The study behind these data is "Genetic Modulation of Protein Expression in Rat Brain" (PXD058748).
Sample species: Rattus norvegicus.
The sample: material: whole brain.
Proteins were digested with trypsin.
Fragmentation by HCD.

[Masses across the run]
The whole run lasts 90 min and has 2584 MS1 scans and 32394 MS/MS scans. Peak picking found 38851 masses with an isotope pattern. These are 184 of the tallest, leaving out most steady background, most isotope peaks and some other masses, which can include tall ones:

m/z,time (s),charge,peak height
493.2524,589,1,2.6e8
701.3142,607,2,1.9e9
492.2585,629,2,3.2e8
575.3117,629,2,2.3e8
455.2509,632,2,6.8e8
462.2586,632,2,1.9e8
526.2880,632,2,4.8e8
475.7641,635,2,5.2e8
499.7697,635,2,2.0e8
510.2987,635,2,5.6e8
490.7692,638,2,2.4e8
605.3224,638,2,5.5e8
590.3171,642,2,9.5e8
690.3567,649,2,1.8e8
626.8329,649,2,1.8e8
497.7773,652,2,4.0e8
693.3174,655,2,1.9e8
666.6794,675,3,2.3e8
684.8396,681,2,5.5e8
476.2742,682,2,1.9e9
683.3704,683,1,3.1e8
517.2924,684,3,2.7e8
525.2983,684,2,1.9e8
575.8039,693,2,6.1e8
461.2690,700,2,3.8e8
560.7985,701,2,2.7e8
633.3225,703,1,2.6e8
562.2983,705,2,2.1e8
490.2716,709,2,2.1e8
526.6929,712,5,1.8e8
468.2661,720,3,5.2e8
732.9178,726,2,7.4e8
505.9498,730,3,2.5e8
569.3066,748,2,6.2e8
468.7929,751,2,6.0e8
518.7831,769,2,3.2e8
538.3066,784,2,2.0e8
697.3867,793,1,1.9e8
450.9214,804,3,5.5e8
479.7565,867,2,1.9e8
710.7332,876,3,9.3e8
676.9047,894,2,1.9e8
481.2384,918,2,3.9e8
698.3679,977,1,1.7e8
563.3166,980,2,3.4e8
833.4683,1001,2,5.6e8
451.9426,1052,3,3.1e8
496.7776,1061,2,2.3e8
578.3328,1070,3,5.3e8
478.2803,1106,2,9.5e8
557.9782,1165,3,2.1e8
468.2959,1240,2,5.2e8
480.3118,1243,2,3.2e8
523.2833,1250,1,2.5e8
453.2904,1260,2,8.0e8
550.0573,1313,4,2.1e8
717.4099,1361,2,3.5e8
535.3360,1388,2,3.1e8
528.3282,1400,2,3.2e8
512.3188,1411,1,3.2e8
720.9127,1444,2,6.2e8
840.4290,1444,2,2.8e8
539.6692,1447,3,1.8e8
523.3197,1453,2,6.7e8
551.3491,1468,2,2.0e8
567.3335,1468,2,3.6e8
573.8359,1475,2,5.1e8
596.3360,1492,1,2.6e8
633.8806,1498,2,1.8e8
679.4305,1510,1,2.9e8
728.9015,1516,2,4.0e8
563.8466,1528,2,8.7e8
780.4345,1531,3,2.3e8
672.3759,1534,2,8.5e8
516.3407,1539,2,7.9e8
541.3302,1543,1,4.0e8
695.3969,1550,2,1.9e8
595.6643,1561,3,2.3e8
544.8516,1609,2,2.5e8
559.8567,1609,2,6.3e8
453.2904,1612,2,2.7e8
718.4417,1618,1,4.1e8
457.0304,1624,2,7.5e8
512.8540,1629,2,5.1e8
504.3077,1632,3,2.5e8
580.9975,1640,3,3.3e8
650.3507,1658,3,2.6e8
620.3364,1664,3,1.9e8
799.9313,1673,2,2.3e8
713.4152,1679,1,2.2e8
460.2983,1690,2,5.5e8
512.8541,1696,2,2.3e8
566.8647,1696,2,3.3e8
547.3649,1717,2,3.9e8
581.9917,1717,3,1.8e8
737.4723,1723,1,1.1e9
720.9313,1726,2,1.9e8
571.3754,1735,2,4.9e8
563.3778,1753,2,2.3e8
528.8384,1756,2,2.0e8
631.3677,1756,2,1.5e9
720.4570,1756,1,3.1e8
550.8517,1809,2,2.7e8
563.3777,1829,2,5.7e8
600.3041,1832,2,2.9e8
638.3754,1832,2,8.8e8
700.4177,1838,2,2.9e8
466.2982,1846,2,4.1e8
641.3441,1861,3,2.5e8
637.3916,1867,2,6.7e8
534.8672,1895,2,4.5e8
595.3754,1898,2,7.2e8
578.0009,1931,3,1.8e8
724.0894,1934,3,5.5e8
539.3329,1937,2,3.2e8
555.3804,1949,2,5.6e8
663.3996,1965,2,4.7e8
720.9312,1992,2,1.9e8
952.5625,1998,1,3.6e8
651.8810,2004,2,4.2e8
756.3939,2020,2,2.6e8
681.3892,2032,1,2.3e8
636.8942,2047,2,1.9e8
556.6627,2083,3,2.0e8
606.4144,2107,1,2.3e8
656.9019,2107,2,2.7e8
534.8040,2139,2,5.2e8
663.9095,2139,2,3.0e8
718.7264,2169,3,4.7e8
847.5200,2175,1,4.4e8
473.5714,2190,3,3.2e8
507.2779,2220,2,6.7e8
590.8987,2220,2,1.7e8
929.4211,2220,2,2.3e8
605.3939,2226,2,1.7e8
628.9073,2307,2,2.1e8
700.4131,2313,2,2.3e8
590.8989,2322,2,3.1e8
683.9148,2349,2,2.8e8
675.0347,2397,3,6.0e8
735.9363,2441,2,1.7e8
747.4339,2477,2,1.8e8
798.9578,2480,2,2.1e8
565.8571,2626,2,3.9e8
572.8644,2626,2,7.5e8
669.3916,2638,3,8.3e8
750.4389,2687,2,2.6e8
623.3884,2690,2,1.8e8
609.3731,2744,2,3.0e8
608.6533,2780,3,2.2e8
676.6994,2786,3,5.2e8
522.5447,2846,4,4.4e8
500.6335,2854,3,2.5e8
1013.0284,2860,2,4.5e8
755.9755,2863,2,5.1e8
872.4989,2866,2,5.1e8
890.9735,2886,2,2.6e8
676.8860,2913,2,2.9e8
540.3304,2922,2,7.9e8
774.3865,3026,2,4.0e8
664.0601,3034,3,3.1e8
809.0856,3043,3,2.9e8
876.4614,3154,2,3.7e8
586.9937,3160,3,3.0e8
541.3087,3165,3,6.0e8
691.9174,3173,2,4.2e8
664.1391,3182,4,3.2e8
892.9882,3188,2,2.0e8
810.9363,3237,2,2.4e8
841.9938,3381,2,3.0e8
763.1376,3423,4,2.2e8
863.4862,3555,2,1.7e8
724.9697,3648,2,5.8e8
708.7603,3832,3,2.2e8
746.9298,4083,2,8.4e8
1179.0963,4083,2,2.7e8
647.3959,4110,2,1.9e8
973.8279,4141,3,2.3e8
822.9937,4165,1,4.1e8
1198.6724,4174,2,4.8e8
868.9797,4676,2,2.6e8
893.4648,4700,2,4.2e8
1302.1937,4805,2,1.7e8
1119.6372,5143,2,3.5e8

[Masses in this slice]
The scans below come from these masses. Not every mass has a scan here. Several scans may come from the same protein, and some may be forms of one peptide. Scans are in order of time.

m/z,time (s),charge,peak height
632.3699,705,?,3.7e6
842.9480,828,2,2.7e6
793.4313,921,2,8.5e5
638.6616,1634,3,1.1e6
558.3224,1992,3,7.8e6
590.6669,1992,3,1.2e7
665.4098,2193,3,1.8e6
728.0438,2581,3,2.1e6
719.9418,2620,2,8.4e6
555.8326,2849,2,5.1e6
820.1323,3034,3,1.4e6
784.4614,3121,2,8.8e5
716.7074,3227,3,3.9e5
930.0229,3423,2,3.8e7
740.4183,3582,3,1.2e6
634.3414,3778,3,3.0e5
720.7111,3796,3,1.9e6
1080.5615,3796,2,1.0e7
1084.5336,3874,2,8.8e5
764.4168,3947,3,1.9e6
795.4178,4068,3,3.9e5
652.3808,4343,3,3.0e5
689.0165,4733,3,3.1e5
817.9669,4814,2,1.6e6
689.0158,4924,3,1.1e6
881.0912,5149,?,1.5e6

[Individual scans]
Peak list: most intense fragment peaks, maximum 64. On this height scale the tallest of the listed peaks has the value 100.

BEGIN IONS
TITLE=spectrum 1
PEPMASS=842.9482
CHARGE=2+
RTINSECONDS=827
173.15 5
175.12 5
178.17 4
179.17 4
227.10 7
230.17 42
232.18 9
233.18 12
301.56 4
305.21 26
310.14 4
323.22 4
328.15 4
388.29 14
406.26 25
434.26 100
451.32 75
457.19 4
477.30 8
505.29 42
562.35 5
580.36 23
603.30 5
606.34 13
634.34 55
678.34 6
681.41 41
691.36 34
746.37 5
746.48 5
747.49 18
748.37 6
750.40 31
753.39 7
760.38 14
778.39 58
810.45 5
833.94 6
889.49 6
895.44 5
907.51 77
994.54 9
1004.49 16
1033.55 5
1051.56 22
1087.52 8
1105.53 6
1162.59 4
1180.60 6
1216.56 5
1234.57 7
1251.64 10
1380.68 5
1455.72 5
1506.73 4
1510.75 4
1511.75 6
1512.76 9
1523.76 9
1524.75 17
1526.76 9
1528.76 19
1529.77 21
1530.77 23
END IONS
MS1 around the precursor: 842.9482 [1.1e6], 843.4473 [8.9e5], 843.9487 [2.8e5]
What each peak is:
mz,ion
451.32,y1 +K[TMTpro]
580.36,y2 +E
681.41,y3 +T
810.45,y4 +E
907.51,y5 +P
994.54,y6 +S
1051.56,y7 +G
1180.60,y8 +E
1251.64,y9 +A
434.26,b1 +[TMTpro]-E
505.29,b2 +A
634.34,b3 +E
691.36,b4 +G
778.39,b5 +S
1004.49,b7 +PE
1105.53,b8 +T
1234.57,b9 +E
562.35,y2-H2O
889.49,y5-H2O
1033.55,y7-H2O
1162.59,y8-H2O
760.38,b5-H2O
1087.52,b8-H2O
1216.56,b9-H2O
406.26,a1
477.30,a2
606.34,a3
750.40,a5
833.94,prec-H2O++
227.10,internal-PE
310.14,internal-PET-H2O
328.15,internal-PET
457.19,internal-PETE
305.21,intact tag
First choice: [TMTpro]-EAEGSPETEK[TMTpro], 99%
Protein: RCG51505, isoform CRA_a (Palm3, A6IYB5)

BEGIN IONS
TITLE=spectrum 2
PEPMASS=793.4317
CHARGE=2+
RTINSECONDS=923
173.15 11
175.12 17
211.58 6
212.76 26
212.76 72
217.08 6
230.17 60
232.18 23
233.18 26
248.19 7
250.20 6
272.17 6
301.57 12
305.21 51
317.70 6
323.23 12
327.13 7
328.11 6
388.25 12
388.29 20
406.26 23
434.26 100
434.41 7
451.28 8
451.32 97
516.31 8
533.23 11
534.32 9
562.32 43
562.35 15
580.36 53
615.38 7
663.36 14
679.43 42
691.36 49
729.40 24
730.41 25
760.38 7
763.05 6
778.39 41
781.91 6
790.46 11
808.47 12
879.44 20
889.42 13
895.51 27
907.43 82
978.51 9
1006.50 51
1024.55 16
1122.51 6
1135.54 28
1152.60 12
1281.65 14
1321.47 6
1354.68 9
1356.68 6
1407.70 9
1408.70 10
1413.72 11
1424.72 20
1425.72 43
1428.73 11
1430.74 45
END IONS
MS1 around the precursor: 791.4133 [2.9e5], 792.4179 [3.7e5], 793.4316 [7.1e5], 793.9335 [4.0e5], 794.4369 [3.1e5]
What each peak is:
mz,ion
451.32,y1 +K[TMTpro]
580.36,y2 +E
679.43,y3 +V
808.47,y4 +E
895.51,y5 +S
1024.55,y6 +E
1152.60,y7 +Q
434.26,b1 +[TMTpro]-E
562.32,b2 +Q
691.36,b3 +E
778.39,b4 +S
907.43,b5 +E
1006.50,b6 +V
1135.54,b7 +E
562.35,y2-H2O
790.46,y4-H2O
760.38,b4-H2O
889.42,b5-H2O
406.26,a1
534.32,a2
663.36,a3
879.44,a5
978.51,a6
217.08,internal-ES
305.21,intact tag
First choice: [TMTpro]-EQESEVEK[TMTpro], 99%
Protein: Nuclear autoantigenic sperm protein (Nasp, Q66HD3)

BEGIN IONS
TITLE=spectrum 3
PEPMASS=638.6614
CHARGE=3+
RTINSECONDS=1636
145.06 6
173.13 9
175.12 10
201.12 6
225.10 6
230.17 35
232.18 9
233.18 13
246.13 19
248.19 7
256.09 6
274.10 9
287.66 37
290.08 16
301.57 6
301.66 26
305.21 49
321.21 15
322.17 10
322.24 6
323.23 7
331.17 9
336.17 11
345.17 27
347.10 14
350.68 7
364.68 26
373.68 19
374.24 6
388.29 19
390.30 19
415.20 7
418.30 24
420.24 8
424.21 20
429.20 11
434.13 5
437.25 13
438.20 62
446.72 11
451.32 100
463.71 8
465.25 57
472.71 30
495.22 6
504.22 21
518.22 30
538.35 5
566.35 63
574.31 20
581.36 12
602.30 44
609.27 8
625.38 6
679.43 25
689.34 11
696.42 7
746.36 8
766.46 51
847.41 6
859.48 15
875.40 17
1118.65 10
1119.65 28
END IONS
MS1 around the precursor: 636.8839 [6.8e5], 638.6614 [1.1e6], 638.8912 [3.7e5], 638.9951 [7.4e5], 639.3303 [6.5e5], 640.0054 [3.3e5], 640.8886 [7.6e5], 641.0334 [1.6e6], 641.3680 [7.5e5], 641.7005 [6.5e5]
What each peak is:
mz,ion
451.32,y1 +K[TMTpro]
566.35,y2 +D
679.43,y3 +L
766.46,y4 +S
465.25,b1 +[TMTpro]-C[Carbamidomethyl]
602.30,b2 +H
301.66,b2++
689.34,b3 +S
345.17,b3++
746.36,b4 +G
373.68,b4++
875.40,b5 +E
438.20,b5++
518.22,b6++ +C[Carbamidomethyl]
336.17,b3-H2O++
364.68,b4-H2O++
429.20,b5-H2O++
609.27,b8-H2O++
437.25,a1
574.31,a2
847.41,a5
145.06,internal-SG
173.13,internal-IS-CO
201.12,internal-IS
225.10,internal-HS
256.09,internal-SGE-H2O
274.10,internal-SGE
290.08,internal-EC[Carbamidomethyl]
347.10,internal-GEC[Carbamidomethyl]
434.13,internal-SGEC[Carbamidomethyl]
305.21,intact tag
First choice: [TMTpro]-C[Carbamidomethyl]HSGEC[Carbamidomethyl]ISLDK[TMTpro], 99%
Protein: Low-density lipoprotein receptor (Ldlr, P35952)

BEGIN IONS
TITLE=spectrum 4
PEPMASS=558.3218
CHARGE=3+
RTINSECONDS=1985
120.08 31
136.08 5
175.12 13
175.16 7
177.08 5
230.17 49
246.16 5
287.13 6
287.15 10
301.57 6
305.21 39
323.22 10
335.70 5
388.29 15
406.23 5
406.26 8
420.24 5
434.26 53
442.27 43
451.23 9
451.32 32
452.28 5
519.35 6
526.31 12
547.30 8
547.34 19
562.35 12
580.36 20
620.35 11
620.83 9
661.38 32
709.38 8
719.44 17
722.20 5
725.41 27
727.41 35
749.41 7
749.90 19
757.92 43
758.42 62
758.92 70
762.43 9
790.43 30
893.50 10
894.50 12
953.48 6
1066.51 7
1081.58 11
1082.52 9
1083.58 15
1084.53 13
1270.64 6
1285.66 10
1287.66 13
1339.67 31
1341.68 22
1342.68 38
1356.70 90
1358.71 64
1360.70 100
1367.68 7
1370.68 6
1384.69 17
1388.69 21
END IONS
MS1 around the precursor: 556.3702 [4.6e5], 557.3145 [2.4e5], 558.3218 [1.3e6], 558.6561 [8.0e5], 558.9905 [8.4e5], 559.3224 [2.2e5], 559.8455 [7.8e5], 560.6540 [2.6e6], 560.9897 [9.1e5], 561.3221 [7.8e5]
What each peak is:
mz,ion
451.32,y1 +K[TMTpro]
580.36,y2 +E
442.27,y4++ +FR
620.35,y7++ +LNE
434.26,b1 +[TMTpro]-E
547.34,b2 +L
661.38,b3 +N
790.43,b4 +E
547.30,b6++ +FR
562.35,y2-H2O
719.44,y3-NH3
406.26,a1
519.35,a2
762.43,a4
120.08,imm F
305.21,intact tag
First choice: [TMTpro]-ELNEFREK[TMTpro], 99%
Protein: Prefoldin subunit 2 (Pfdn2, B0BN18)

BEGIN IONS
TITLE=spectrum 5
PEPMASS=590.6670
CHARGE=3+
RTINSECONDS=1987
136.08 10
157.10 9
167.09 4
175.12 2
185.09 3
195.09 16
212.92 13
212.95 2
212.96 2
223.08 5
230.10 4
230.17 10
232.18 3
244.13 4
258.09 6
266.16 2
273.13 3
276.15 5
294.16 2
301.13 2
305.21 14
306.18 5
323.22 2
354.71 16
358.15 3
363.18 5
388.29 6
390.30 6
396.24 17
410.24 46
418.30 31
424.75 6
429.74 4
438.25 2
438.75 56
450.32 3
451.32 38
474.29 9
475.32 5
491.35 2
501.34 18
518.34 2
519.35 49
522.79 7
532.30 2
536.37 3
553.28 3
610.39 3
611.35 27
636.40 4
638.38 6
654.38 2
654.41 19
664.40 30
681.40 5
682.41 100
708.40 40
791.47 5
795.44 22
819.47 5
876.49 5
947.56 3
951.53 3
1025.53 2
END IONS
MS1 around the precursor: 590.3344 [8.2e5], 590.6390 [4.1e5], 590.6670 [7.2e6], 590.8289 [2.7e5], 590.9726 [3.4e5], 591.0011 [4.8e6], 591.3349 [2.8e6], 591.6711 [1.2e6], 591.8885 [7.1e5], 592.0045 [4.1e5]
What each peak is:
mz,ion
451.32,y1 +K[TMTpro]
611.35,y2 +C[Carbamidomethyl]
306.18,y2++
708.40,y3 +P
354.71,y3++
795.44,y4 +S
951.53,y6 +GV
418.30,b1 +[TMTpro]-L
519.35,b2 +T
682.41,b3 +Y
819.47,b4 +H
410.24,b4++
876.49,b5 +G
438.75,b5++
501.34,b2-H2O
664.40,b3-H2O
429.74,b5-H2O++
522.79,b7-H2O++
390.30,a1
491.35,a2
654.41,a3
791.47,a4
157.10,internal-GV
167.09,internal-HG-CO
185.09,internal-SP
195.09,internal-HG
230.10,internal-PC[Carbamidomethyl]-CO
244.13,internal-GVS
258.09,internal-PC[Carbamidomethyl]
273.13,internal-YH-CO
294.16,internal-HGV
301.13,internal-YH
358.15,internal-YHG
136.08,imm Y
305.21,intact tag
First choice: [TMTpro]-LTYHGVSPC[Carbamidomethyl]K[TMTpro], 99%
Protein: E3 ubiquitin-protein ligase RNF14 (Rnf14, A6J3G1)

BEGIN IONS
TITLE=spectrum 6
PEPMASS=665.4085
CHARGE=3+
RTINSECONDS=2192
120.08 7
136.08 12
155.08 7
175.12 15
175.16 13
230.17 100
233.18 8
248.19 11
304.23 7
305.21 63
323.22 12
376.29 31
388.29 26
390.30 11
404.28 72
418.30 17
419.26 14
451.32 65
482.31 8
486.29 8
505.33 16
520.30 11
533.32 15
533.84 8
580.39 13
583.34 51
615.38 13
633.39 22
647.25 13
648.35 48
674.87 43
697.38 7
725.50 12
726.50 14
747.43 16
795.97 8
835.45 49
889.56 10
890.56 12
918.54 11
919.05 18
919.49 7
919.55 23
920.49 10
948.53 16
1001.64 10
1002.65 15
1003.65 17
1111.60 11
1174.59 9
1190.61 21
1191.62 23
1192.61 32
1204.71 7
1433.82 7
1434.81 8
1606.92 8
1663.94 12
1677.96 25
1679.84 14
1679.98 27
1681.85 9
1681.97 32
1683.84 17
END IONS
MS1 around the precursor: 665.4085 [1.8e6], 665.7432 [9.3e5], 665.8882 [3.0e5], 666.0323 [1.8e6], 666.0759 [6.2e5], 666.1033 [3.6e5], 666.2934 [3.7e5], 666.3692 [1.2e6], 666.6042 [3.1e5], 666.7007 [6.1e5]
What each peak is:
mz,ion
451.32,y1 +K[TMTpro]
580.39,y4++ +LYK[TMTpro]
795.97,y8++
404.28,b1 +[TMTpro]-V
505.33,b2 +T
633.39,b3 +Q
835.45,b5 +SD
948.53,b6 +L
1111.60,b7 +Y
615.38,b3-H2O
376.29,a1
136.08,imm Y
305.21,intact tag
First choice: [TMTpro]-VTQSDLYK[TMTpro]K[TMTpro], 99%
Protein: Tumor protein D54 (Tpd52l2, Q6PCT3)

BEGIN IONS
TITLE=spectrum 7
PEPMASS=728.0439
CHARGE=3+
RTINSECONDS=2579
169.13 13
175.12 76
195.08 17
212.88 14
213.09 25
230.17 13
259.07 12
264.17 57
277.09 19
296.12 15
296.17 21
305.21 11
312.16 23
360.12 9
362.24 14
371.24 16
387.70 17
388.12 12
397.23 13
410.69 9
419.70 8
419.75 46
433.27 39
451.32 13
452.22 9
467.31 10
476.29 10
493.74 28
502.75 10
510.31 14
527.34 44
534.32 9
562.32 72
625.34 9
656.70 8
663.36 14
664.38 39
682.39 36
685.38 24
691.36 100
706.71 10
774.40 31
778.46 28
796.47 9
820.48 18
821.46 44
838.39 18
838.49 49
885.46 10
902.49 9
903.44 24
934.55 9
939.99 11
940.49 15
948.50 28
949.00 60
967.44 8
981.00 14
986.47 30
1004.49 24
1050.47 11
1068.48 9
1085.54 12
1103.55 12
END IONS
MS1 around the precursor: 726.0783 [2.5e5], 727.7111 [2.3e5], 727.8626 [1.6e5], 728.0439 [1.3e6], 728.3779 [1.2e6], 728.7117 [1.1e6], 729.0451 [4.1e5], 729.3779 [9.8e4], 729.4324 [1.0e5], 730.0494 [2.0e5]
What each peak is:
mz,ion
175.12,y1 +R
296.17,y4++ +IM[Oxidation]R
902.49,y7 +PVD
362.24,b1 +[TMTpro]-G
433.27,b2 +A
562.32,b3 +E
691.36,b4 +E
838.39,b5 +M[Oxidation]
967.44,b6 +E
1068.48,b7 +T
527.34,y4-CH4SO
264.17,y4-CH4SO++
838.49,y7-CH4SO
885.46,y7-NH3
774.40,b5-CH4SO
903.44,b6-CH4SO
1004.49,b7-CH4SO
1050.47,b7-H2O
1103.55,b8-CH4SO
534.32,a3
663.36,a4
706.71,prec-CH4SO+++
312.16,internal-PVD
305.21,intact tag
First choice: [TMTpro]-GAEEM[Oxidation]ETVIPVDIM[Oxidation]RR, 99%
Protein: Parkinson disease protein 7 homolog (Park7, O88767)

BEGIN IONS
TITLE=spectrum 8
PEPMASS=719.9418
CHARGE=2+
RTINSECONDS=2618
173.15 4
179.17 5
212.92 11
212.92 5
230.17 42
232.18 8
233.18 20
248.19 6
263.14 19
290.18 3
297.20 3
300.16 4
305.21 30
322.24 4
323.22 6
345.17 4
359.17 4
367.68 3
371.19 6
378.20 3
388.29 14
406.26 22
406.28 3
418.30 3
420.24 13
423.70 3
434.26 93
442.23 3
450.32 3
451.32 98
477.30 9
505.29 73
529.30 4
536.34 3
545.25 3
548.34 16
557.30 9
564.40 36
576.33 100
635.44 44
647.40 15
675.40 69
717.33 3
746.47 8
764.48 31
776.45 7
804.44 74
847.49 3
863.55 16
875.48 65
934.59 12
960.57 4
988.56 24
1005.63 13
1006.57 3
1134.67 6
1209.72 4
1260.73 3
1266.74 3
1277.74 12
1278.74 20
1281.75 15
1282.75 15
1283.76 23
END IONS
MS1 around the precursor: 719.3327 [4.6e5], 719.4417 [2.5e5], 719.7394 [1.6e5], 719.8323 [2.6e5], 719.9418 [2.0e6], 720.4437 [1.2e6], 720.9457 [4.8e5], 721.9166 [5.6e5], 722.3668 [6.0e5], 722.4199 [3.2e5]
What each peak is:
mz,ion
451.32,y1 +K[TMTpro]
564.40,y2 +L
635.44,y3 +A
764.48,y4 +E
863.55,y5 +V
934.59,y6 +A
1005.63,y7 +A
434.26,b1 +[TMTpro]-E
505.29,b2 +A
576.33,b3 +A
675.40,b4 +V
804.44,b5 +E
875.48,b6 +A
988.56,b7 +L
746.47,y4-H2O
406.26,a1
477.30,a2
548.34,a3
647.40,a4
776.45,a5
847.49,a6
960.57,a7
300.16,internal-AVE
371.19,internal-AAVE
305.21,intact tag
First choice: [TMTpro]-EAAVEALK[TMTpro], 99%
Protein: NAD(P)H dehydrogenase [quinone] 1 (Nqo1, P05982)

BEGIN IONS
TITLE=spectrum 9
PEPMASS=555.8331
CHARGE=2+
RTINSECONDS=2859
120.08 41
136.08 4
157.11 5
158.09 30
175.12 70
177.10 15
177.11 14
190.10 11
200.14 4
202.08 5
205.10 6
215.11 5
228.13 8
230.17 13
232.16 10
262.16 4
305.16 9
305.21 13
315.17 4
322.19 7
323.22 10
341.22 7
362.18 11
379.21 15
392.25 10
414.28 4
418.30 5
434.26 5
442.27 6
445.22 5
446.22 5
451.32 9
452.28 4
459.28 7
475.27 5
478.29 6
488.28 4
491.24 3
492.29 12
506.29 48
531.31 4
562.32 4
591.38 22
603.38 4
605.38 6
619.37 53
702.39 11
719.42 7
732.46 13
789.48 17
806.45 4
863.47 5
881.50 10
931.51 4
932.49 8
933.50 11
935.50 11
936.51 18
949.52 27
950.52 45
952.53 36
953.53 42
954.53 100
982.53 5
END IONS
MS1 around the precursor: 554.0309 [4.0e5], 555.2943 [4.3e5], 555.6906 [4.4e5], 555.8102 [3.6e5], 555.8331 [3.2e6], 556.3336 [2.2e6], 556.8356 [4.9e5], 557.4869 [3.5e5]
What each peak is:
mz,ion
175.12,y1 +R
322.19,y2 +F
379.21,y3 +G
492.29,y4 +L
605.38,y5 +L
719.42,y6 +N
392.25,b1 +[TMTpro]-S
506.29,b2 +N
619.37,b3 +L
732.46,b4 +L
789.48,b5 +G
157.11,y1-H2O
158.09,y1-NH3
305.16,y2-NH3
362.18,y3-NH3
475.27,y4-NH3
702.39,y6-NH3
488.28,b2-H2O
478.29,a2
591.38,a3
177.10,internal-GF-CO
200.14,internal-NL-CO
205.10,internal-GF
228.13,internal-NL
341.22,internal-NLL
120.08,imm F
305.21,intact tag
First choice: [TMTpro]-SNLLGFR, 90%
Protein: Thimet oligopeptidase (Thop1, P24155)

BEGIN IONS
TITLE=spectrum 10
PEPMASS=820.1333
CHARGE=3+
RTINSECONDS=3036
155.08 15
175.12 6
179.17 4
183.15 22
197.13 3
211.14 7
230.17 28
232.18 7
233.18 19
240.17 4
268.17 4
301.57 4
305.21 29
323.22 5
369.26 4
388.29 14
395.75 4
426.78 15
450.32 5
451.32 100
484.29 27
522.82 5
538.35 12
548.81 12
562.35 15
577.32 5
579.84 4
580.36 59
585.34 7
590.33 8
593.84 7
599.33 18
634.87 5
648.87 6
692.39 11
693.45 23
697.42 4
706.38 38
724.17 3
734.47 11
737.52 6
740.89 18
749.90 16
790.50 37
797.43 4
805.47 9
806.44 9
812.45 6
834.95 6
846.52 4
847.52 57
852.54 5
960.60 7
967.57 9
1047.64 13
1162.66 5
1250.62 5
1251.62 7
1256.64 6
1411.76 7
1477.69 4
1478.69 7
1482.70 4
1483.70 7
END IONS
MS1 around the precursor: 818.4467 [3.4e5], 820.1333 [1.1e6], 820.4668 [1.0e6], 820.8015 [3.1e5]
What each peak is:
mz,ion
451.32,y1 +K[TMTpro]
580.36,y2 +E
693.45,y3 +L
790.50,y4 +P
395.75,y4++
847.52,y5 +G
960.60,y6 +L
1047.64,y7 +S
1162.66,y8 +D
737.52,b1 +[TMTpro]-K[TMTpro]
369.26,b1++
852.54,b2 +D
426.78,b2++
967.57,b3 +D
484.29,b3++
548.81,b4++ +E
599.33,b5++ +T
648.87,b6++ +V
1411.76,b7 +D
706.38,b7++
749.90,b8++ +S
806.44,b9++ +L
834.95,b10++ +G
562.35,y2-H2O
590.33,b5-H2O++
740.89,b8-H2O++
797.43,b9-H2O++
155.08,internal-GP
183.15,internal-PL-CO
211.14,internal-PL
268.17,internal-LGP
305.21,intact tag
First choice: [TMTpro]-K[TMTpro]DDETVDSLGPLEK[TMTpro], 99%
Protein: Cell division cycle 23 (Cdc23, A0A8I6AB31)

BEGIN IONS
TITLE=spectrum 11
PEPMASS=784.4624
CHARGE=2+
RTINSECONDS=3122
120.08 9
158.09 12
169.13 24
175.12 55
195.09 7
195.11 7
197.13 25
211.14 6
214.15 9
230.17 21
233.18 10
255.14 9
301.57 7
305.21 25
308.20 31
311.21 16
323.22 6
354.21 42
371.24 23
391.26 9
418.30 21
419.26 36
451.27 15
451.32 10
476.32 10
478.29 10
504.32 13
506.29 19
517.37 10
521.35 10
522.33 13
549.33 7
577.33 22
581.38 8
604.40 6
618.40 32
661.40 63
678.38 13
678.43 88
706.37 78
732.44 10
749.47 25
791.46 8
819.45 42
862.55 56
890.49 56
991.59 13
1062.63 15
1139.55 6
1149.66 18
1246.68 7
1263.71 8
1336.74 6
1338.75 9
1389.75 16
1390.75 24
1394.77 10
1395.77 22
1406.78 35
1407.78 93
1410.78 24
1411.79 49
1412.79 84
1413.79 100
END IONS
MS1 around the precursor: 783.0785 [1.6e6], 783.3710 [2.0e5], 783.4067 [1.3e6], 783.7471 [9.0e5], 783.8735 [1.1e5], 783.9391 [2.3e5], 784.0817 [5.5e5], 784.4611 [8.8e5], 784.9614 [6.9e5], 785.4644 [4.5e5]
What each peak is:
mz,ion
175.12,y1 +R
371.24,y3 +PV
581.38,y5 +PL
678.43,y6 +P
749.47,y7 +A
862.55,y8 +I
991.59,y9 +E
1062.63,y10 +A
1149.66,y11 +S
419.26,b1 +[TMTpro]-N
506.29,b2 +S
577.33,b3 +A
706.37,b4 +E
819.45,b5 +I
890.49,b6 +A
158.09,y1-NH3
354.21,y3-NH3
661.40,y6-NH3
732.44,y7-NH3
391.26,a1
478.29,a2
549.33,a3
678.38,a4
791.46,a5
169.13,internal-PV-CO
195.11,internal-PP
197.13,internal-PV
211.14,internal-PL
308.20,internal-PPL
504.32,internal-PPLPV
305.21,intact tag
First choice: [TMTpro]-NSAEIAPPLPVR, 99%
Protein: Dedicator of cytokinesis 5 (Dock5, A0A8I5ZK89)

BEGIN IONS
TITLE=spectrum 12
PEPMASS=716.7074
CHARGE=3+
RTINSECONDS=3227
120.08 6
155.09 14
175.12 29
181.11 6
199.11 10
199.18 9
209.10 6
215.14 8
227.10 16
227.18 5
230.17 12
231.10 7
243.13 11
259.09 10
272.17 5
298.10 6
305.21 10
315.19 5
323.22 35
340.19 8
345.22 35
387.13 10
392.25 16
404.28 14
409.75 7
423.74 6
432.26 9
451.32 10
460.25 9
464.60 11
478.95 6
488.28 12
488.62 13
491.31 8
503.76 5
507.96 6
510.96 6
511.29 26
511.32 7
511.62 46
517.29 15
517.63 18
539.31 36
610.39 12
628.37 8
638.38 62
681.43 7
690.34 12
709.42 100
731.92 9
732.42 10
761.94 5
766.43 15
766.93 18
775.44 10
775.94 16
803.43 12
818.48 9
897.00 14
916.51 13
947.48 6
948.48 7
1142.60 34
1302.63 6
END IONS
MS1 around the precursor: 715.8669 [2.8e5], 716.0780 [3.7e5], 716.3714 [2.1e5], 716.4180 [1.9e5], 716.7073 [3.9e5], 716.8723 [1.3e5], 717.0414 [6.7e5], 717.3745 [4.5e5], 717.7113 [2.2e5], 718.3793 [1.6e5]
What each peak is:
mz,ion
175.12,y1 +R
345.22,y3 +AV
460.25,y4 +D
690.34,y6 +TE
803.43,y7 +L
916.51,y8 +L
1142.60,y10 +PE
1302.63,y11 +C[Carbamidomethyl]
392.25,b1 +[TMTpro]-S
539.31,b2 +F
638.38,b3 +V
709.42,b4 +A
423.74,b5++ +H
503.76,b6++ +C[Carbamidomethyl]
511.32,a2
610.39,a3
681.43,a4
181.11,internal-AH-CO
199.11,internal-PE-CO
199.18,internal-LL-CO
209.10,internal-AH
215.14,internal-LT
227.10,internal-PE
227.18,internal-LL
231.10,internal-TE
243.13,internal-EL
298.10,internal-HC[Carbamidomethyl]
340.19,internal-PEL
387.13,internal-C[Carbamidomethyl]PE
120.08,imm F
305.21,intact tag
First choice: [TMTpro]-SFVAHC[Carbamidomethyl]PELLTEDAVR, 99%
Protein: HEAT repeat containing 5B (Heatr5b, A0ABK0LGW6)

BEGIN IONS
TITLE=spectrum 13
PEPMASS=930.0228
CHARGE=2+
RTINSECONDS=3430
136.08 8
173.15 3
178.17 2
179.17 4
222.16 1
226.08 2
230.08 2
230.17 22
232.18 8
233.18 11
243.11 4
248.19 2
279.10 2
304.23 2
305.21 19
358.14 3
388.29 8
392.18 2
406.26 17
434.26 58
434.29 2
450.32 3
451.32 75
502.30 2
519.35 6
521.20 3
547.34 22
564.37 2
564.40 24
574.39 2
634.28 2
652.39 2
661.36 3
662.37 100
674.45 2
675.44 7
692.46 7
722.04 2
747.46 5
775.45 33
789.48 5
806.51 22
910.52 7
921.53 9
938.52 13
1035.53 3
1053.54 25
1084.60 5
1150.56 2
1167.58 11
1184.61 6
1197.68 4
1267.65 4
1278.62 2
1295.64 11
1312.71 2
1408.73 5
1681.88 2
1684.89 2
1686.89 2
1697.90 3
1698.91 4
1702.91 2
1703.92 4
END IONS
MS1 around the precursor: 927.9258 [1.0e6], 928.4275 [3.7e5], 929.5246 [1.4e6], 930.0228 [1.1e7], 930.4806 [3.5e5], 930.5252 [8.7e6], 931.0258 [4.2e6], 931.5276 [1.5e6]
What each peak is:
mz,ion
451.32,y1 +K[TMTpro]
564.40,y2 +I
692.46,y3 +Q
806.51,y4 +N
921.53,y5 +D
1084.60,y6 +Y
1197.68,y7 +L
1312.71,y8 +D
434.26,b1 +[TMTpro]-E
547.34,b2 +L
662.37,b3 +D
775.45,b4 +L
938.52,b5 +Y
1053.54,b6 +D
1167.58,b7 +N
1295.64,b8 +Q
1408.73,b9 +I
434.29,y1-NH3
674.45,y3-H2O
675.44,y3-NH3
789.48,y4-NH3
1035.53,b6-H2O
1150.56,b7-NH3
1278.62,b8-NH3
406.26,a1
519.35,a2
747.46,a4
910.52,a5
1267.65,a8
230.08,internal-DN
243.11,internal-NQ
279.10,internal-YD
358.14,internal-DNQ
392.18,internal-DLY
521.20,internal-YDNQ
136.08,imm Y
305.21,intact tag
First choice: [TMTpro]-ELDLYDNQIK[TMTpro], 99%
Protein: Protein phosphatase 1 regulatory subunit 7 (Ppp1r7, Q5HZV9)

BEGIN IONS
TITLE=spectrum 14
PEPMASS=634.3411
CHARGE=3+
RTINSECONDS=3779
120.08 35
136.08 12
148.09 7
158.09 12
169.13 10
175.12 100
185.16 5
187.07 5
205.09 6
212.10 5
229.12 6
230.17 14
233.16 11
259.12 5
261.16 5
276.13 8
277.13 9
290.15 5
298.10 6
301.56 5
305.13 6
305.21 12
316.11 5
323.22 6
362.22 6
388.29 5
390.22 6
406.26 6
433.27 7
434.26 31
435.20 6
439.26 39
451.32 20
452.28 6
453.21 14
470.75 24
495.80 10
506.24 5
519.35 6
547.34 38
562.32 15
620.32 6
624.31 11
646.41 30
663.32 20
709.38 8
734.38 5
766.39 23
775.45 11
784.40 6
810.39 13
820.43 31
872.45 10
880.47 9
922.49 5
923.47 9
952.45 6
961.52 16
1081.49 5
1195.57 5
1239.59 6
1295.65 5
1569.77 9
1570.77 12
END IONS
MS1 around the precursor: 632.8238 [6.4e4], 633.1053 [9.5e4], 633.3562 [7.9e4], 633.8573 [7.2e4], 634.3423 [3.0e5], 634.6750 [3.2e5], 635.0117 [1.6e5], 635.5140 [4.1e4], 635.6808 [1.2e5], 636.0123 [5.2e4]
What each peak is:
mz,ion
175.12,y1 +R
290.15,y2 +D
453.21,y3 +Y
470.75,y7++
734.38,y12++
434.26,b1 +[TMTpro]-E
547.34,b2 +L
646.41,b3 +V
775.45,b4 +E
961.52,b6 +AD
158.09,y1-NH3
435.20,y3-H2O
663.32,y5-NH3
810.39,y6-NH3
922.49,y7-H2O
923.47,y7-NH3
406.26,a1
519.35,a2
187.07,internal-AD
229.12,internal-VE
233.16,internal-LF-CO
261.16,internal-LF
298.10,internal-EAD-H2O
316.11,internal-EAD
506.24,internal-ARYD
120.08,imm F
136.08,imm Y
305.21,intact tag
First choice: [TMTpro]-ELVEADLFARYDR, 99%
Protein: E3 ubiquitin-protein ligase RNF14 (Rnf14, A6J3G1)

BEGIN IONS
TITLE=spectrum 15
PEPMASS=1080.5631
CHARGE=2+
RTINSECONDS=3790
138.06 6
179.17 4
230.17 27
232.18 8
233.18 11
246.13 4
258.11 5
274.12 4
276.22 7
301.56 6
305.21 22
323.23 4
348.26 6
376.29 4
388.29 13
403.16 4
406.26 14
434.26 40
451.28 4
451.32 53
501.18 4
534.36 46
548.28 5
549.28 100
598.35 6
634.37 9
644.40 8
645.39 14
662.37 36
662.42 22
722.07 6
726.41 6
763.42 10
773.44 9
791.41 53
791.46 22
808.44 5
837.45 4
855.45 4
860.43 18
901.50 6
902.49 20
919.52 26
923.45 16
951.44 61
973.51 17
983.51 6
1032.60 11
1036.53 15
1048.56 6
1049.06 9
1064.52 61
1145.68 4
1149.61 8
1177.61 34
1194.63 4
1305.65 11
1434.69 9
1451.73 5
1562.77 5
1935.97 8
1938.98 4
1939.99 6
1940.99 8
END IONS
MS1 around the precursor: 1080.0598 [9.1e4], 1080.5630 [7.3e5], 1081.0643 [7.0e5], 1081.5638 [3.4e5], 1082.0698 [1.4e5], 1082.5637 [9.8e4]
What each peak is:
mz,ion
451.32,y1 +K[TMTpro]
598.35,y2 +M[Oxidation]
726.41,y3 +Q
855.45,y4 +E
983.51,y5 +Q
434.26,b1 +[TMTpro]-E
549.28,b2 +D
662.37,b3 +L
791.41,b4 +E
951.44,b5 +C[Carbamidomethyl]
1064.52,b6 +L
1177.61,b7 +I
1562.77,b10 +QEQ
534.36,y2-CH4SO
662.42,y3-CH4SO
791.46,y4-CH4SO
837.45,y4-H2O
919.52,y5-CH4SO
1032.60,y6-CH4SO
1145.68,y7-CH4SO
406.26,a1
634.37,a3
763.42,a4
923.45,a5
1036.53,a6
1149.61,a7
1048.56,prec-CH4SO++
246.13,internal-C[Carbamidomethyl]L-CO
258.11,internal-QE
274.12,internal-C[Carbamidomethyl]L
403.16,internal-LEC[Carbamidomethyl]
305.21,intact tag
1049.06,prec-CH4SO++ isotope
First choice: [TMTpro]-EDLEC[Carbamidomethyl]LIQEQM[Oxidation]K[TMTpro], 99%
Protein: Isoform 1 of Gamma-adducin (Add3, Q62847-2) (or a close relative)

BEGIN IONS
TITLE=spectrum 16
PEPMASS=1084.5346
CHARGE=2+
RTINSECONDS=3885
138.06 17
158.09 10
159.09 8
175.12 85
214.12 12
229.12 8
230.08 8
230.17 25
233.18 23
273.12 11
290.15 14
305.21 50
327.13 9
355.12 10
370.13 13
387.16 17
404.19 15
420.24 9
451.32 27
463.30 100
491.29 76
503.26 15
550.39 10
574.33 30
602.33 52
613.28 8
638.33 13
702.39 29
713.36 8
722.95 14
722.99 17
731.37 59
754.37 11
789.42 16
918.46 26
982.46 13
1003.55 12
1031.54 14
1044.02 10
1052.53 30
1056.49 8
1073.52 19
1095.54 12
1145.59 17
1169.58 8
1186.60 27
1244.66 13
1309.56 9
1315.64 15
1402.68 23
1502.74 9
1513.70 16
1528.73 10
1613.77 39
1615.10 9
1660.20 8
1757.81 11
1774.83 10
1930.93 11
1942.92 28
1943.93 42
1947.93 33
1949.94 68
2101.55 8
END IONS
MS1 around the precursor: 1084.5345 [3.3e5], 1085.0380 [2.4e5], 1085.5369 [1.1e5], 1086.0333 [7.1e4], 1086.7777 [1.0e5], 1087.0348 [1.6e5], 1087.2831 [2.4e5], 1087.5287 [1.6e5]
What each peak is:
mz,ion
175.12,y1 +R
290.15,y2 +D
404.19,y3 +N
503.26,y4 +V
602.33,y5 +V
731.37,y6 +E
1073.52,y9 +NVE
1186.60,y10 +L
1315.64,y11 +E
1402.68,y12 +S
491.29,b1 +[TMTpro]-W
638.33,b2 +M[Oxidation]
982.46,b5 +QSE
1095.54,b6 +L
158.09,y1-NH3
273.12,y2-NH3
387.16,y3-NH3
713.36,y6-H2O
1056.49,y9-NH3
1169.58,y10-NH3
1513.70,y13-NH3
1613.77,y14-CH4SO
574.33,b2-CH4SO
702.39,b3-CH4SO
789.42,b4-CH4SO
918.46,b5-CH4SO
1031.54,b6-CH4SO
1145.59,b7-CH4SO
1244.66,b8-CH4SO
1502.74,b10-CH4SO
463.30,a1
1052.53,prec-CH4SO++
214.12,internal-NV
229.12,internal-VE
230.08,internal-ND
159.09,imm W
305.21,intact tag
First choice: [TMTpro]-WM[Oxidation]QSELNVEEVVNDR, 99%
Protein: Protein MIX23 (Mix23, A0A8I5ZWL7)

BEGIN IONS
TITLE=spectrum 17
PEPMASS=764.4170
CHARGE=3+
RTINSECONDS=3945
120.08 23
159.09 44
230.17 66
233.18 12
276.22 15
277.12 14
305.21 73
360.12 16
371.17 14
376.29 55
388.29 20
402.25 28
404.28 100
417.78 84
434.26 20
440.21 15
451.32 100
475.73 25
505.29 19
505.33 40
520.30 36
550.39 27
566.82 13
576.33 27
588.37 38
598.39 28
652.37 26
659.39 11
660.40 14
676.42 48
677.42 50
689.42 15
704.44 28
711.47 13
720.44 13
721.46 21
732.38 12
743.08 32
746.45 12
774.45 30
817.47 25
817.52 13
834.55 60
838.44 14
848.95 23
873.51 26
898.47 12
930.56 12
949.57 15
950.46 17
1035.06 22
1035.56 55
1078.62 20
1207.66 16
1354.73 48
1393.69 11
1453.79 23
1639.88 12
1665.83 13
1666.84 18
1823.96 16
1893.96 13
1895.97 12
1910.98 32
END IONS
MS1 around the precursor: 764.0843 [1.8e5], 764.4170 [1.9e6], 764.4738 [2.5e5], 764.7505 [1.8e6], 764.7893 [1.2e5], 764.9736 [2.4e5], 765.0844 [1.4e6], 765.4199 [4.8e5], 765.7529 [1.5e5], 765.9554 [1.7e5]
What each peak is:
mz,ion
451.32,y1 +K[TMTpro]
721.46,y4 +GGR
834.55,y5 +I
417.78,y5++
949.57,y6 +D
1078.62,y7 +E
1207.66,y8 +E
1354.73,y9 +F
1453.79,y10 +V
1639.88,y11 +W
404.28,b1 +[TMTpro]-V
505.33,b2 +T
652.37,b3 +M[Oxidation]
838.44,b4 +W
704.44,y4-NH3
817.52,y5-NH3
1823.96,y13-CH4SO
588.37,b3-CH4SO
774.45,b4-CH4SO
873.51,b5-CH4SO
1393.69,b9-CH4SO
376.29,a1
743.08,prec-CH4SO+++
277.12,internal-FE
120.08,imm F
159.09,imm W
305.21,intact tag
First choice: [TMTpro]-VTM[Oxidation]WVFEEDIGGRK[TMTpro], 99%
Protein: Glycerol-3-phosphate dehydrogenase [NAD(+)], cytoplasmic (Gpd1, O35077)

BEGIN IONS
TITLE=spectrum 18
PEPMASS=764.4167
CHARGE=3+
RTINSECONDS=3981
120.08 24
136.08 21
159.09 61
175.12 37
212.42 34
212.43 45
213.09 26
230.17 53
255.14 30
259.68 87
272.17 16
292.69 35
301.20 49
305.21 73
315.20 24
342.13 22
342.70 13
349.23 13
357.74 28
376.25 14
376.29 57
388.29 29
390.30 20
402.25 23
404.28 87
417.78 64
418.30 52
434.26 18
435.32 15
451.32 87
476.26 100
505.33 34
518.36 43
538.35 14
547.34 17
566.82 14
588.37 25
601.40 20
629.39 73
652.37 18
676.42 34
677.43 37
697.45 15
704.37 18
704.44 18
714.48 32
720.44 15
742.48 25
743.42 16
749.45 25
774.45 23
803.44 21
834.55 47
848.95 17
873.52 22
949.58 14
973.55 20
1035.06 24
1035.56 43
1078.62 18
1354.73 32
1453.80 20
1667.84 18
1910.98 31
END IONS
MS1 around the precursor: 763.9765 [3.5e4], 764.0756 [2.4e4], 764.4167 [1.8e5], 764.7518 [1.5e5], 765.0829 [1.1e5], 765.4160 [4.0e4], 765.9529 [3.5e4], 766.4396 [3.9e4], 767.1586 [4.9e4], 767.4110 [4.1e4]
The same precursor as scan 17. Shared peaks include that scan's b3, y1, y5, y5++, y6, y7, y9 and y10.
What each peak is:
mz,ion
451.32,y1 +K[TMTpro]
834.55,y5
417.78,y5++
949.58,y6 +D
1078.62,y7 +E
1354.73,y9 +FE
1453.80,y10 +V
404.28,b1 +[TMTpro]-V
505.33,b2 +T
652.37,b3 +M[Oxidation]
704.44,y4-NH3
588.37,b3-CH4SO
774.45,b4-CH4SO
873.52,b5-CH4SO
376.29,a1
120.08,imm F
159.09,imm W
305.21,intact tag
First choice: [TMTpro]-VTM[Oxidation]WVFEEDIGGRK[TMTpro], 99%
Protein: Glycerol-3-phosphate dehydrogenase [NAD(+)], cytoplasmic (Gpd1, O35077)

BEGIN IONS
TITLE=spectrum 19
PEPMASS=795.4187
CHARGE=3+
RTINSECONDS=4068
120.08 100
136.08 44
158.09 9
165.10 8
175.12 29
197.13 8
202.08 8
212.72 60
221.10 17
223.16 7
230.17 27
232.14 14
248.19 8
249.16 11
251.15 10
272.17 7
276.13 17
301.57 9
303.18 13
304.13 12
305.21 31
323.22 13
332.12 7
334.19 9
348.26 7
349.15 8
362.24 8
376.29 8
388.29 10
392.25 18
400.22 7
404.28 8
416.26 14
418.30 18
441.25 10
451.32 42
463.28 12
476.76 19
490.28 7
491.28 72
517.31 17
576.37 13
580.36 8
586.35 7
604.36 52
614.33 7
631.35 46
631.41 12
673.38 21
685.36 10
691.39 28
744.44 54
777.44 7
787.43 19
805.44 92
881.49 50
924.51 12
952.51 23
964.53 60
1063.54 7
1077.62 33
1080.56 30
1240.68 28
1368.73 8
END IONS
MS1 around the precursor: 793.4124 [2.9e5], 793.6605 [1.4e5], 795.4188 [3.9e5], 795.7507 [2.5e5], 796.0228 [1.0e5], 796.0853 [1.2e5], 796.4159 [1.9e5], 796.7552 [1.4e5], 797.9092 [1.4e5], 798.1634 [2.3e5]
What each peak is:
mz,ion
175.12,y1 +R
232.14,y2 +G
303.18,y3 +A
416.26,y4 +L
517.31,y5 +T
631.35,y6 +N
744.44,y7 +L
881.49,y8 +H
441.25,y8++
362.24,b1 +[TMTpro]-G
491.28,b2 +E
604.36,b3 +I
691.39,b4 +S
805.44,b5 +N
952.51,b6 +F
1080.56,b7 +Q
158.09,y1-NH3
614.33,y6-NH3
964.53,y9-CH4SO
1077.62,y10-CH4SO
1240.68,y11-CH4SO
1368.73,y12-CH4SO
586.35,b3-H2O
673.38,b4-H2O
787.43,b5-H2O
1063.54,b7-NH3
463.28,a2
576.37,a3
777.44,a5
924.51,a6
202.08,internal-SN
223.16,internal-HL-CO
251.15,internal-HL
276.13,internal-FQ
349.15,internal-SNF
400.22,internal-NTLA
120.08,imm F
136.08,imm Y
305.21,intact tag
First choice: [TMTpro]-GEISNFQYLM[Oxidation]HLNTLAGR, 99%
Protein: WD repeat and FYVE domain-containing protein 3 (Wdfy3, A0A8I6A7K7)

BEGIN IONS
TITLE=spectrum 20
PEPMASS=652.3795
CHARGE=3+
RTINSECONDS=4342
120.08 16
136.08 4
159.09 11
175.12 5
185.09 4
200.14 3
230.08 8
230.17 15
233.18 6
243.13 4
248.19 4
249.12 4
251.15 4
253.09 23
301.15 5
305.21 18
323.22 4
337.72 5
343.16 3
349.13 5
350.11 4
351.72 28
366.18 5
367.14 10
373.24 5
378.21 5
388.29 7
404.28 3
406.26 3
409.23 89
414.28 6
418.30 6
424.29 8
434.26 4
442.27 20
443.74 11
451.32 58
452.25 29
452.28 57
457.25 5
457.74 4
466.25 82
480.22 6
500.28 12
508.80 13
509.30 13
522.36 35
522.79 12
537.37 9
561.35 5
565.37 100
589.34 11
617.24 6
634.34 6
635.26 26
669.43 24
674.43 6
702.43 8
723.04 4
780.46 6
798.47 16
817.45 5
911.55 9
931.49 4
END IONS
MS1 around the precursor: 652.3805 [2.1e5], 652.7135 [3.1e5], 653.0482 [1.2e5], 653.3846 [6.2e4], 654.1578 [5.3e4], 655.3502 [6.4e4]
What each peak is:
mz,ion
451.32,y1 +K[TMTpro]
522.36,y2 +A
669.43,y3 +F
798.47,y4 +E
911.55,y5 +I
452.28,b1 +[TMTpro]-F
565.37,b2 +L
702.43,b3 +H
351.72,b3++
817.45,b4 +D
409.23,b4++
931.49,b5 +N
466.25,b5++
522.79,b6++ +I
780.46,y4-H2O
457.25,b5-H2O++
457.74,b5-NH3++
424.29,a1
537.37,a2
674.43,a3
230.08,internal-DN
243.13,internal-IE
251.15,internal-LH
253.09,internal-HD
343.16,internal-DNI
366.18,internal-LHD
367.14,internal-HDN
480.22,internal-LHDN
120.08,imm F
305.21,intact tag
First choice: [TMTpro]-FLHDNIIEFAK[TMTpro], 99%
Protein: Ethanolamine-phosphate phospho-lyase (Etnppl, M0R7F6)

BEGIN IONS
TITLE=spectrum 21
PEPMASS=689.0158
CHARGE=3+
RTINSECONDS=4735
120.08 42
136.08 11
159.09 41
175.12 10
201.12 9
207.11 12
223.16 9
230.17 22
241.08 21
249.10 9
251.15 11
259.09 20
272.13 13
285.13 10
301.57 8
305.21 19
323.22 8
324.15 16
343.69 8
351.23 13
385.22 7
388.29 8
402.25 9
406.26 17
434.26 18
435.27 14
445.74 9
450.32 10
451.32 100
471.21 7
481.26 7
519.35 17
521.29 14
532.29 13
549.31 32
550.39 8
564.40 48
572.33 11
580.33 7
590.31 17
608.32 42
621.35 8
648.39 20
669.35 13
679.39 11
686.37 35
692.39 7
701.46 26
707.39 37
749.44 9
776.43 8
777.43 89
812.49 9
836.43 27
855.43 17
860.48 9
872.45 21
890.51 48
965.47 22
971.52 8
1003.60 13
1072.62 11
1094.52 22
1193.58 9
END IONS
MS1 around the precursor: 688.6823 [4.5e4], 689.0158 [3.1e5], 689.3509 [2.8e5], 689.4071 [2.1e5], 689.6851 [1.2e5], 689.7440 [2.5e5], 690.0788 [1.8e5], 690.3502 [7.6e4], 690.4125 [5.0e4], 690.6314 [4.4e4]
What each peak is:
mz,ion
402.25,y3 +LRN
549.31,y4 +F
686.37,y5 +H
343.69,y5++
872.45,y6 +W
971.52,y7 +V
434.26,b1 +[TMTpro]-E
521.29,b2 +S
608.32,b3 +S
707.39,b4 +V
836.43,b5 +E
965.47,b6 +E
1094.52,b7 +E
1193.58,b8 +V
272.13,y2-NH3
385.22,y3-NH3
532.29,y4-NH3
669.35,y5-NH3
855.43,y6-NH3
590.31,b3-H2O
406.26,a1
580.33,a3
679.39,a4
241.08,internal-EE-H2O
259.09,internal-EE
285.13,internal-HF
324.15,internal-WH
471.21,internal-WHF
120.08,imm F
159.09,imm W
305.21,intact tag
First choice: [TMTpro]-ESSVEEEVWHFLRN, 99%
Protein: Pyrophosphatase (Inorganic) 2 (Predicted), isoform CRA_b (Ppa2_predicted, A6HVU9)

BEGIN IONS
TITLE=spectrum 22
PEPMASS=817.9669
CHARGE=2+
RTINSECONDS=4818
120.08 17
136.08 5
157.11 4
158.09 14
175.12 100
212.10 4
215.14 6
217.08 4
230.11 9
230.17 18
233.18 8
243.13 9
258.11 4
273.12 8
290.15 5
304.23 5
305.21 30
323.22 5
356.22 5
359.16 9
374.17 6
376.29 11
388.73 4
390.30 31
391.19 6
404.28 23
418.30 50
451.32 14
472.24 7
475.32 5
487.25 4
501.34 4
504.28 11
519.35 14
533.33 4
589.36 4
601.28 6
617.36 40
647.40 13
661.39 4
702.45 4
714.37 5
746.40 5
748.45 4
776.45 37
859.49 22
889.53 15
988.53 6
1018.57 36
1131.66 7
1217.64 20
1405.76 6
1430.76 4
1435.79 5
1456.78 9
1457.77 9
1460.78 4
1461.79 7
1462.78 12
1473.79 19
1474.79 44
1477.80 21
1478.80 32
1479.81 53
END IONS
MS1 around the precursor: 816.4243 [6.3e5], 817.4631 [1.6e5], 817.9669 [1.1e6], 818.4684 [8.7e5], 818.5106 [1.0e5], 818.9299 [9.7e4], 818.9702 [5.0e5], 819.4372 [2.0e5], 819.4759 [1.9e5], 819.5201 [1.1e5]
What each peak is:
mz,ion
175.12,y1 +R
290.15,y2 +D
391.19,y3 +T
504.28,y4 +L
617.36,y5 +I
746.40,y6 +E
859.49,y7 +L
988.53,y8 +E
1217.64,y10 +TQ
418.30,b1 +[TMTpro]-L
519.35,b2 +T
647.40,b3 +Q
776.45,b4 +E
889.53,b5 +L
1018.57,b6 +E
1131.66,b7 +I
157.11,y1-H2O
158.09,y1-NH3
273.12,y2-NH3
374.17,y3-NH3
487.25,y4-NH3
501.34,b2-H2O
390.30,a1
748.45,a4
212.10,internal-TQ-H2O
215.14,internal-LT
217.08,internal-TD
230.11,internal-TQ
243.13,internal-EL
258.11,internal-QE
356.22,internal-LEI
359.16,internal-TQE
472.24,internal-TQEL
305.21,intact tag
First choice: [TMTpro]-LTQELEILTDR, 99%
Protein: Guanylate cyclase soluble subunit beta-1 (Gucy1b1, P20595)

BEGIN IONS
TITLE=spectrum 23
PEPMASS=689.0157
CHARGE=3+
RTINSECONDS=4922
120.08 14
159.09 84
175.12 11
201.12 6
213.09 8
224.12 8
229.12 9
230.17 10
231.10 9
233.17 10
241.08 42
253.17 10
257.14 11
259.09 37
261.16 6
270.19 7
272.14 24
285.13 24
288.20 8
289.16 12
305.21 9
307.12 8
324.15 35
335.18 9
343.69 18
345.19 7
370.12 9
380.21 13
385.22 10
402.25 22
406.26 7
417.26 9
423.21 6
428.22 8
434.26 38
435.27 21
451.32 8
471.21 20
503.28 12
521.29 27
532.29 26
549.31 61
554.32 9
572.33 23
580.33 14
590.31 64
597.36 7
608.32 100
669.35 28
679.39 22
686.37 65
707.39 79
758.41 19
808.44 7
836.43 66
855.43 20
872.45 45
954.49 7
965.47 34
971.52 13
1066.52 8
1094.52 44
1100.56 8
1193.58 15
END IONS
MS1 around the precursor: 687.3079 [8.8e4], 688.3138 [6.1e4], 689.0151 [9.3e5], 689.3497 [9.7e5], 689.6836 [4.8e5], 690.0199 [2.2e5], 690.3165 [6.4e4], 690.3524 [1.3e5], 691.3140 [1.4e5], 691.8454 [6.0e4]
The same precursor as scan 21, but 3 min later. The peaks in common include that scan's b7, b8, y3, y4, y5, y5++, y6 and y7.
What each peak is:
mz,ion
289.16,y2 +RN
402.25,y3 +L
549.31,y4 +F
686.37,y5 +H
343.69,y5++
872.45,y6 +W
971.52,y7 +V
1100.56,y8 +E
434.26,b1 +[TMTpro]-E
521.29,b2 +S
608.32,b3 +S
707.39,b4 +V
836.43,b5 +E
965.47,b6 +E
1094.52,b7 +E
1193.58,b8 +V
272.14,y2-NH3
385.22,y3-NH3
532.29,y4-NH3
669.35,y5-NH3
335.18,y5-NH3++
855.43,y6-NH3
428.22,y6-NH3++
954.49,y7-NH3
503.28,b2-H2O
590.31,b3-H2O
406.26,a1
580.33,a3
679.39,a4
808.44,a5
1066.52,a7
201.12,internal-VE-CO
229.12,internal-VE
231.10,internal-EE-CO
233.17,internal-FL-CO
241.08,internal-EE-H2O
257.14,internal-HF-CO
259.09,internal-EE
261.16,internal-FL
270.19,internal-LR
285.13,internal-HF
324.15,internal-WH
417.26,internal-FLR
423.21,internal-VWH
471.21,internal-WHF
554.32,internal-HFLR
120.08,imm F
159.09,imm W
305.21,intact tag
First choice: [TMTpro]-ESSVEEEVWHFLRN, 99%
Protein: Pyrophosphatase (Inorganic) 2 (Predicted), isoform CRA_b (Ppa2_predicted, A6HVU9)

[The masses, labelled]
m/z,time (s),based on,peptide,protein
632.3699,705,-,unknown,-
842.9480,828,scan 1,[TMTpro]-EAEGSPETEK[TMTpro],Palm3
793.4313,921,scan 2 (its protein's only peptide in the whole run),[TMTpro]-EQESEVEK[TMTpro],Nasp (rests on one peptide)
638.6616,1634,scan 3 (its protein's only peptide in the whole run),[TMTpro]-C[Carbamidomethyl]HSGEC[Carbamidomethyl]ISLDK[TMTpro],Ldlr (rests on one peptide)
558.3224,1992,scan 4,[TMTpro]-ELNEFREK[TMTpro],Pfdn2
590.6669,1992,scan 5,[TMTpro]-LTYHGVSPC[Carbamidomethyl]K[TMTpro],Rnf14
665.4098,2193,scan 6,[TMTpro]-VTQSDLYK[TMTpro]K[TMTpro],Tpd52l2
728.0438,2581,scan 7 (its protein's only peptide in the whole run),[TMTpro]-GAEEM[Oxidation]ETVIPVDIM[Oxidation]RR,Park7 (rests on one peptide)
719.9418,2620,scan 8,[TMTpro]-EAAVEALK[TMTpro],Nqo1
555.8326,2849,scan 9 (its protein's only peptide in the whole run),[TMTpro]-SNLLGFR,Thop1 (rests on one peptide)
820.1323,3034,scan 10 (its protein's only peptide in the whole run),[TMTpro]-K[TMTpro]DDETVDSLGPLEK[TMTpro],Cdc23 (rests on one peptide)
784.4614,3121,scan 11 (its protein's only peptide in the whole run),[TMTpro]-NSAEIAPPLPVR,Dock5 (rests on one peptide)
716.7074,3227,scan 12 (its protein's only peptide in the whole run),[TMTpro]-SFVAHC[Carbamidomethyl]PELLTEDAVR,Heatr5b (rests on one peptide)
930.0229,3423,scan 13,[TMTpro]-ELDLYDNQIK[TMTpro],Ppp1r7
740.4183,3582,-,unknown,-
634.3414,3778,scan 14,[TMTpro]-ELVEADLFARYDR,Rnf14
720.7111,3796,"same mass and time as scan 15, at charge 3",[TMTpro]-EDLEC[Carbamidomethyl]LIQEQM[Oxidation]K[TMTpro],Add3 (or a close relative)
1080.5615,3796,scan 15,[TMTpro]-EDLEC[Carbamidomethyl]LIQEQM[Oxidation]K[TMTpro],Add3 (or a close relative)
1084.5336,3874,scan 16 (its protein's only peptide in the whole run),[TMTpro]-WM[Oxidation]QSELNVEEVVNDR,Mix23 (rests on one peptide)
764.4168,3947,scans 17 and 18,[TMTpro]-VTM[Oxidation]WVFEEDIGGRK[TMTpro],Gpd1
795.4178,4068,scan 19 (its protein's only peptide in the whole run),[TMTpro]-GEISNFQYLM[Oxidation]HLNTLAGR,Wdfy3 (rests on one peptide)
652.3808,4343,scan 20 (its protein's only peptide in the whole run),[TMTpro]-FLHDNIIEFAK[TMTpro],Etnppl (rests on one peptide)
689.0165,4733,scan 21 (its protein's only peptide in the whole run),[TMTpro]-ESSVEEEVWHFLRN,"Pyrophosphatase (Inorganic) 2 (Predicted), isoform CRA_b (A6HVU9) (rests on one peptide)"
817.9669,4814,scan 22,[TMTpro]-LTQELEILTDR,Gucy1b1
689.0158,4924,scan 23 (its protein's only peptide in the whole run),[TMTpro]-ESSVEEEVWHFLRN,"Pyrophosphatase (Inorganic) 2 (Predicted), isoform CRA_b (A6HVU9) (rests on one peptide)"
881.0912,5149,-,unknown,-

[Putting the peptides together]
- Scans 5 and 14: 2 peptides of E3 ubiquitin-protein ligase RNF14 (Rnf14, A6J3G1). These scans cover residues 286-298 and 347-356 of its 479 residues.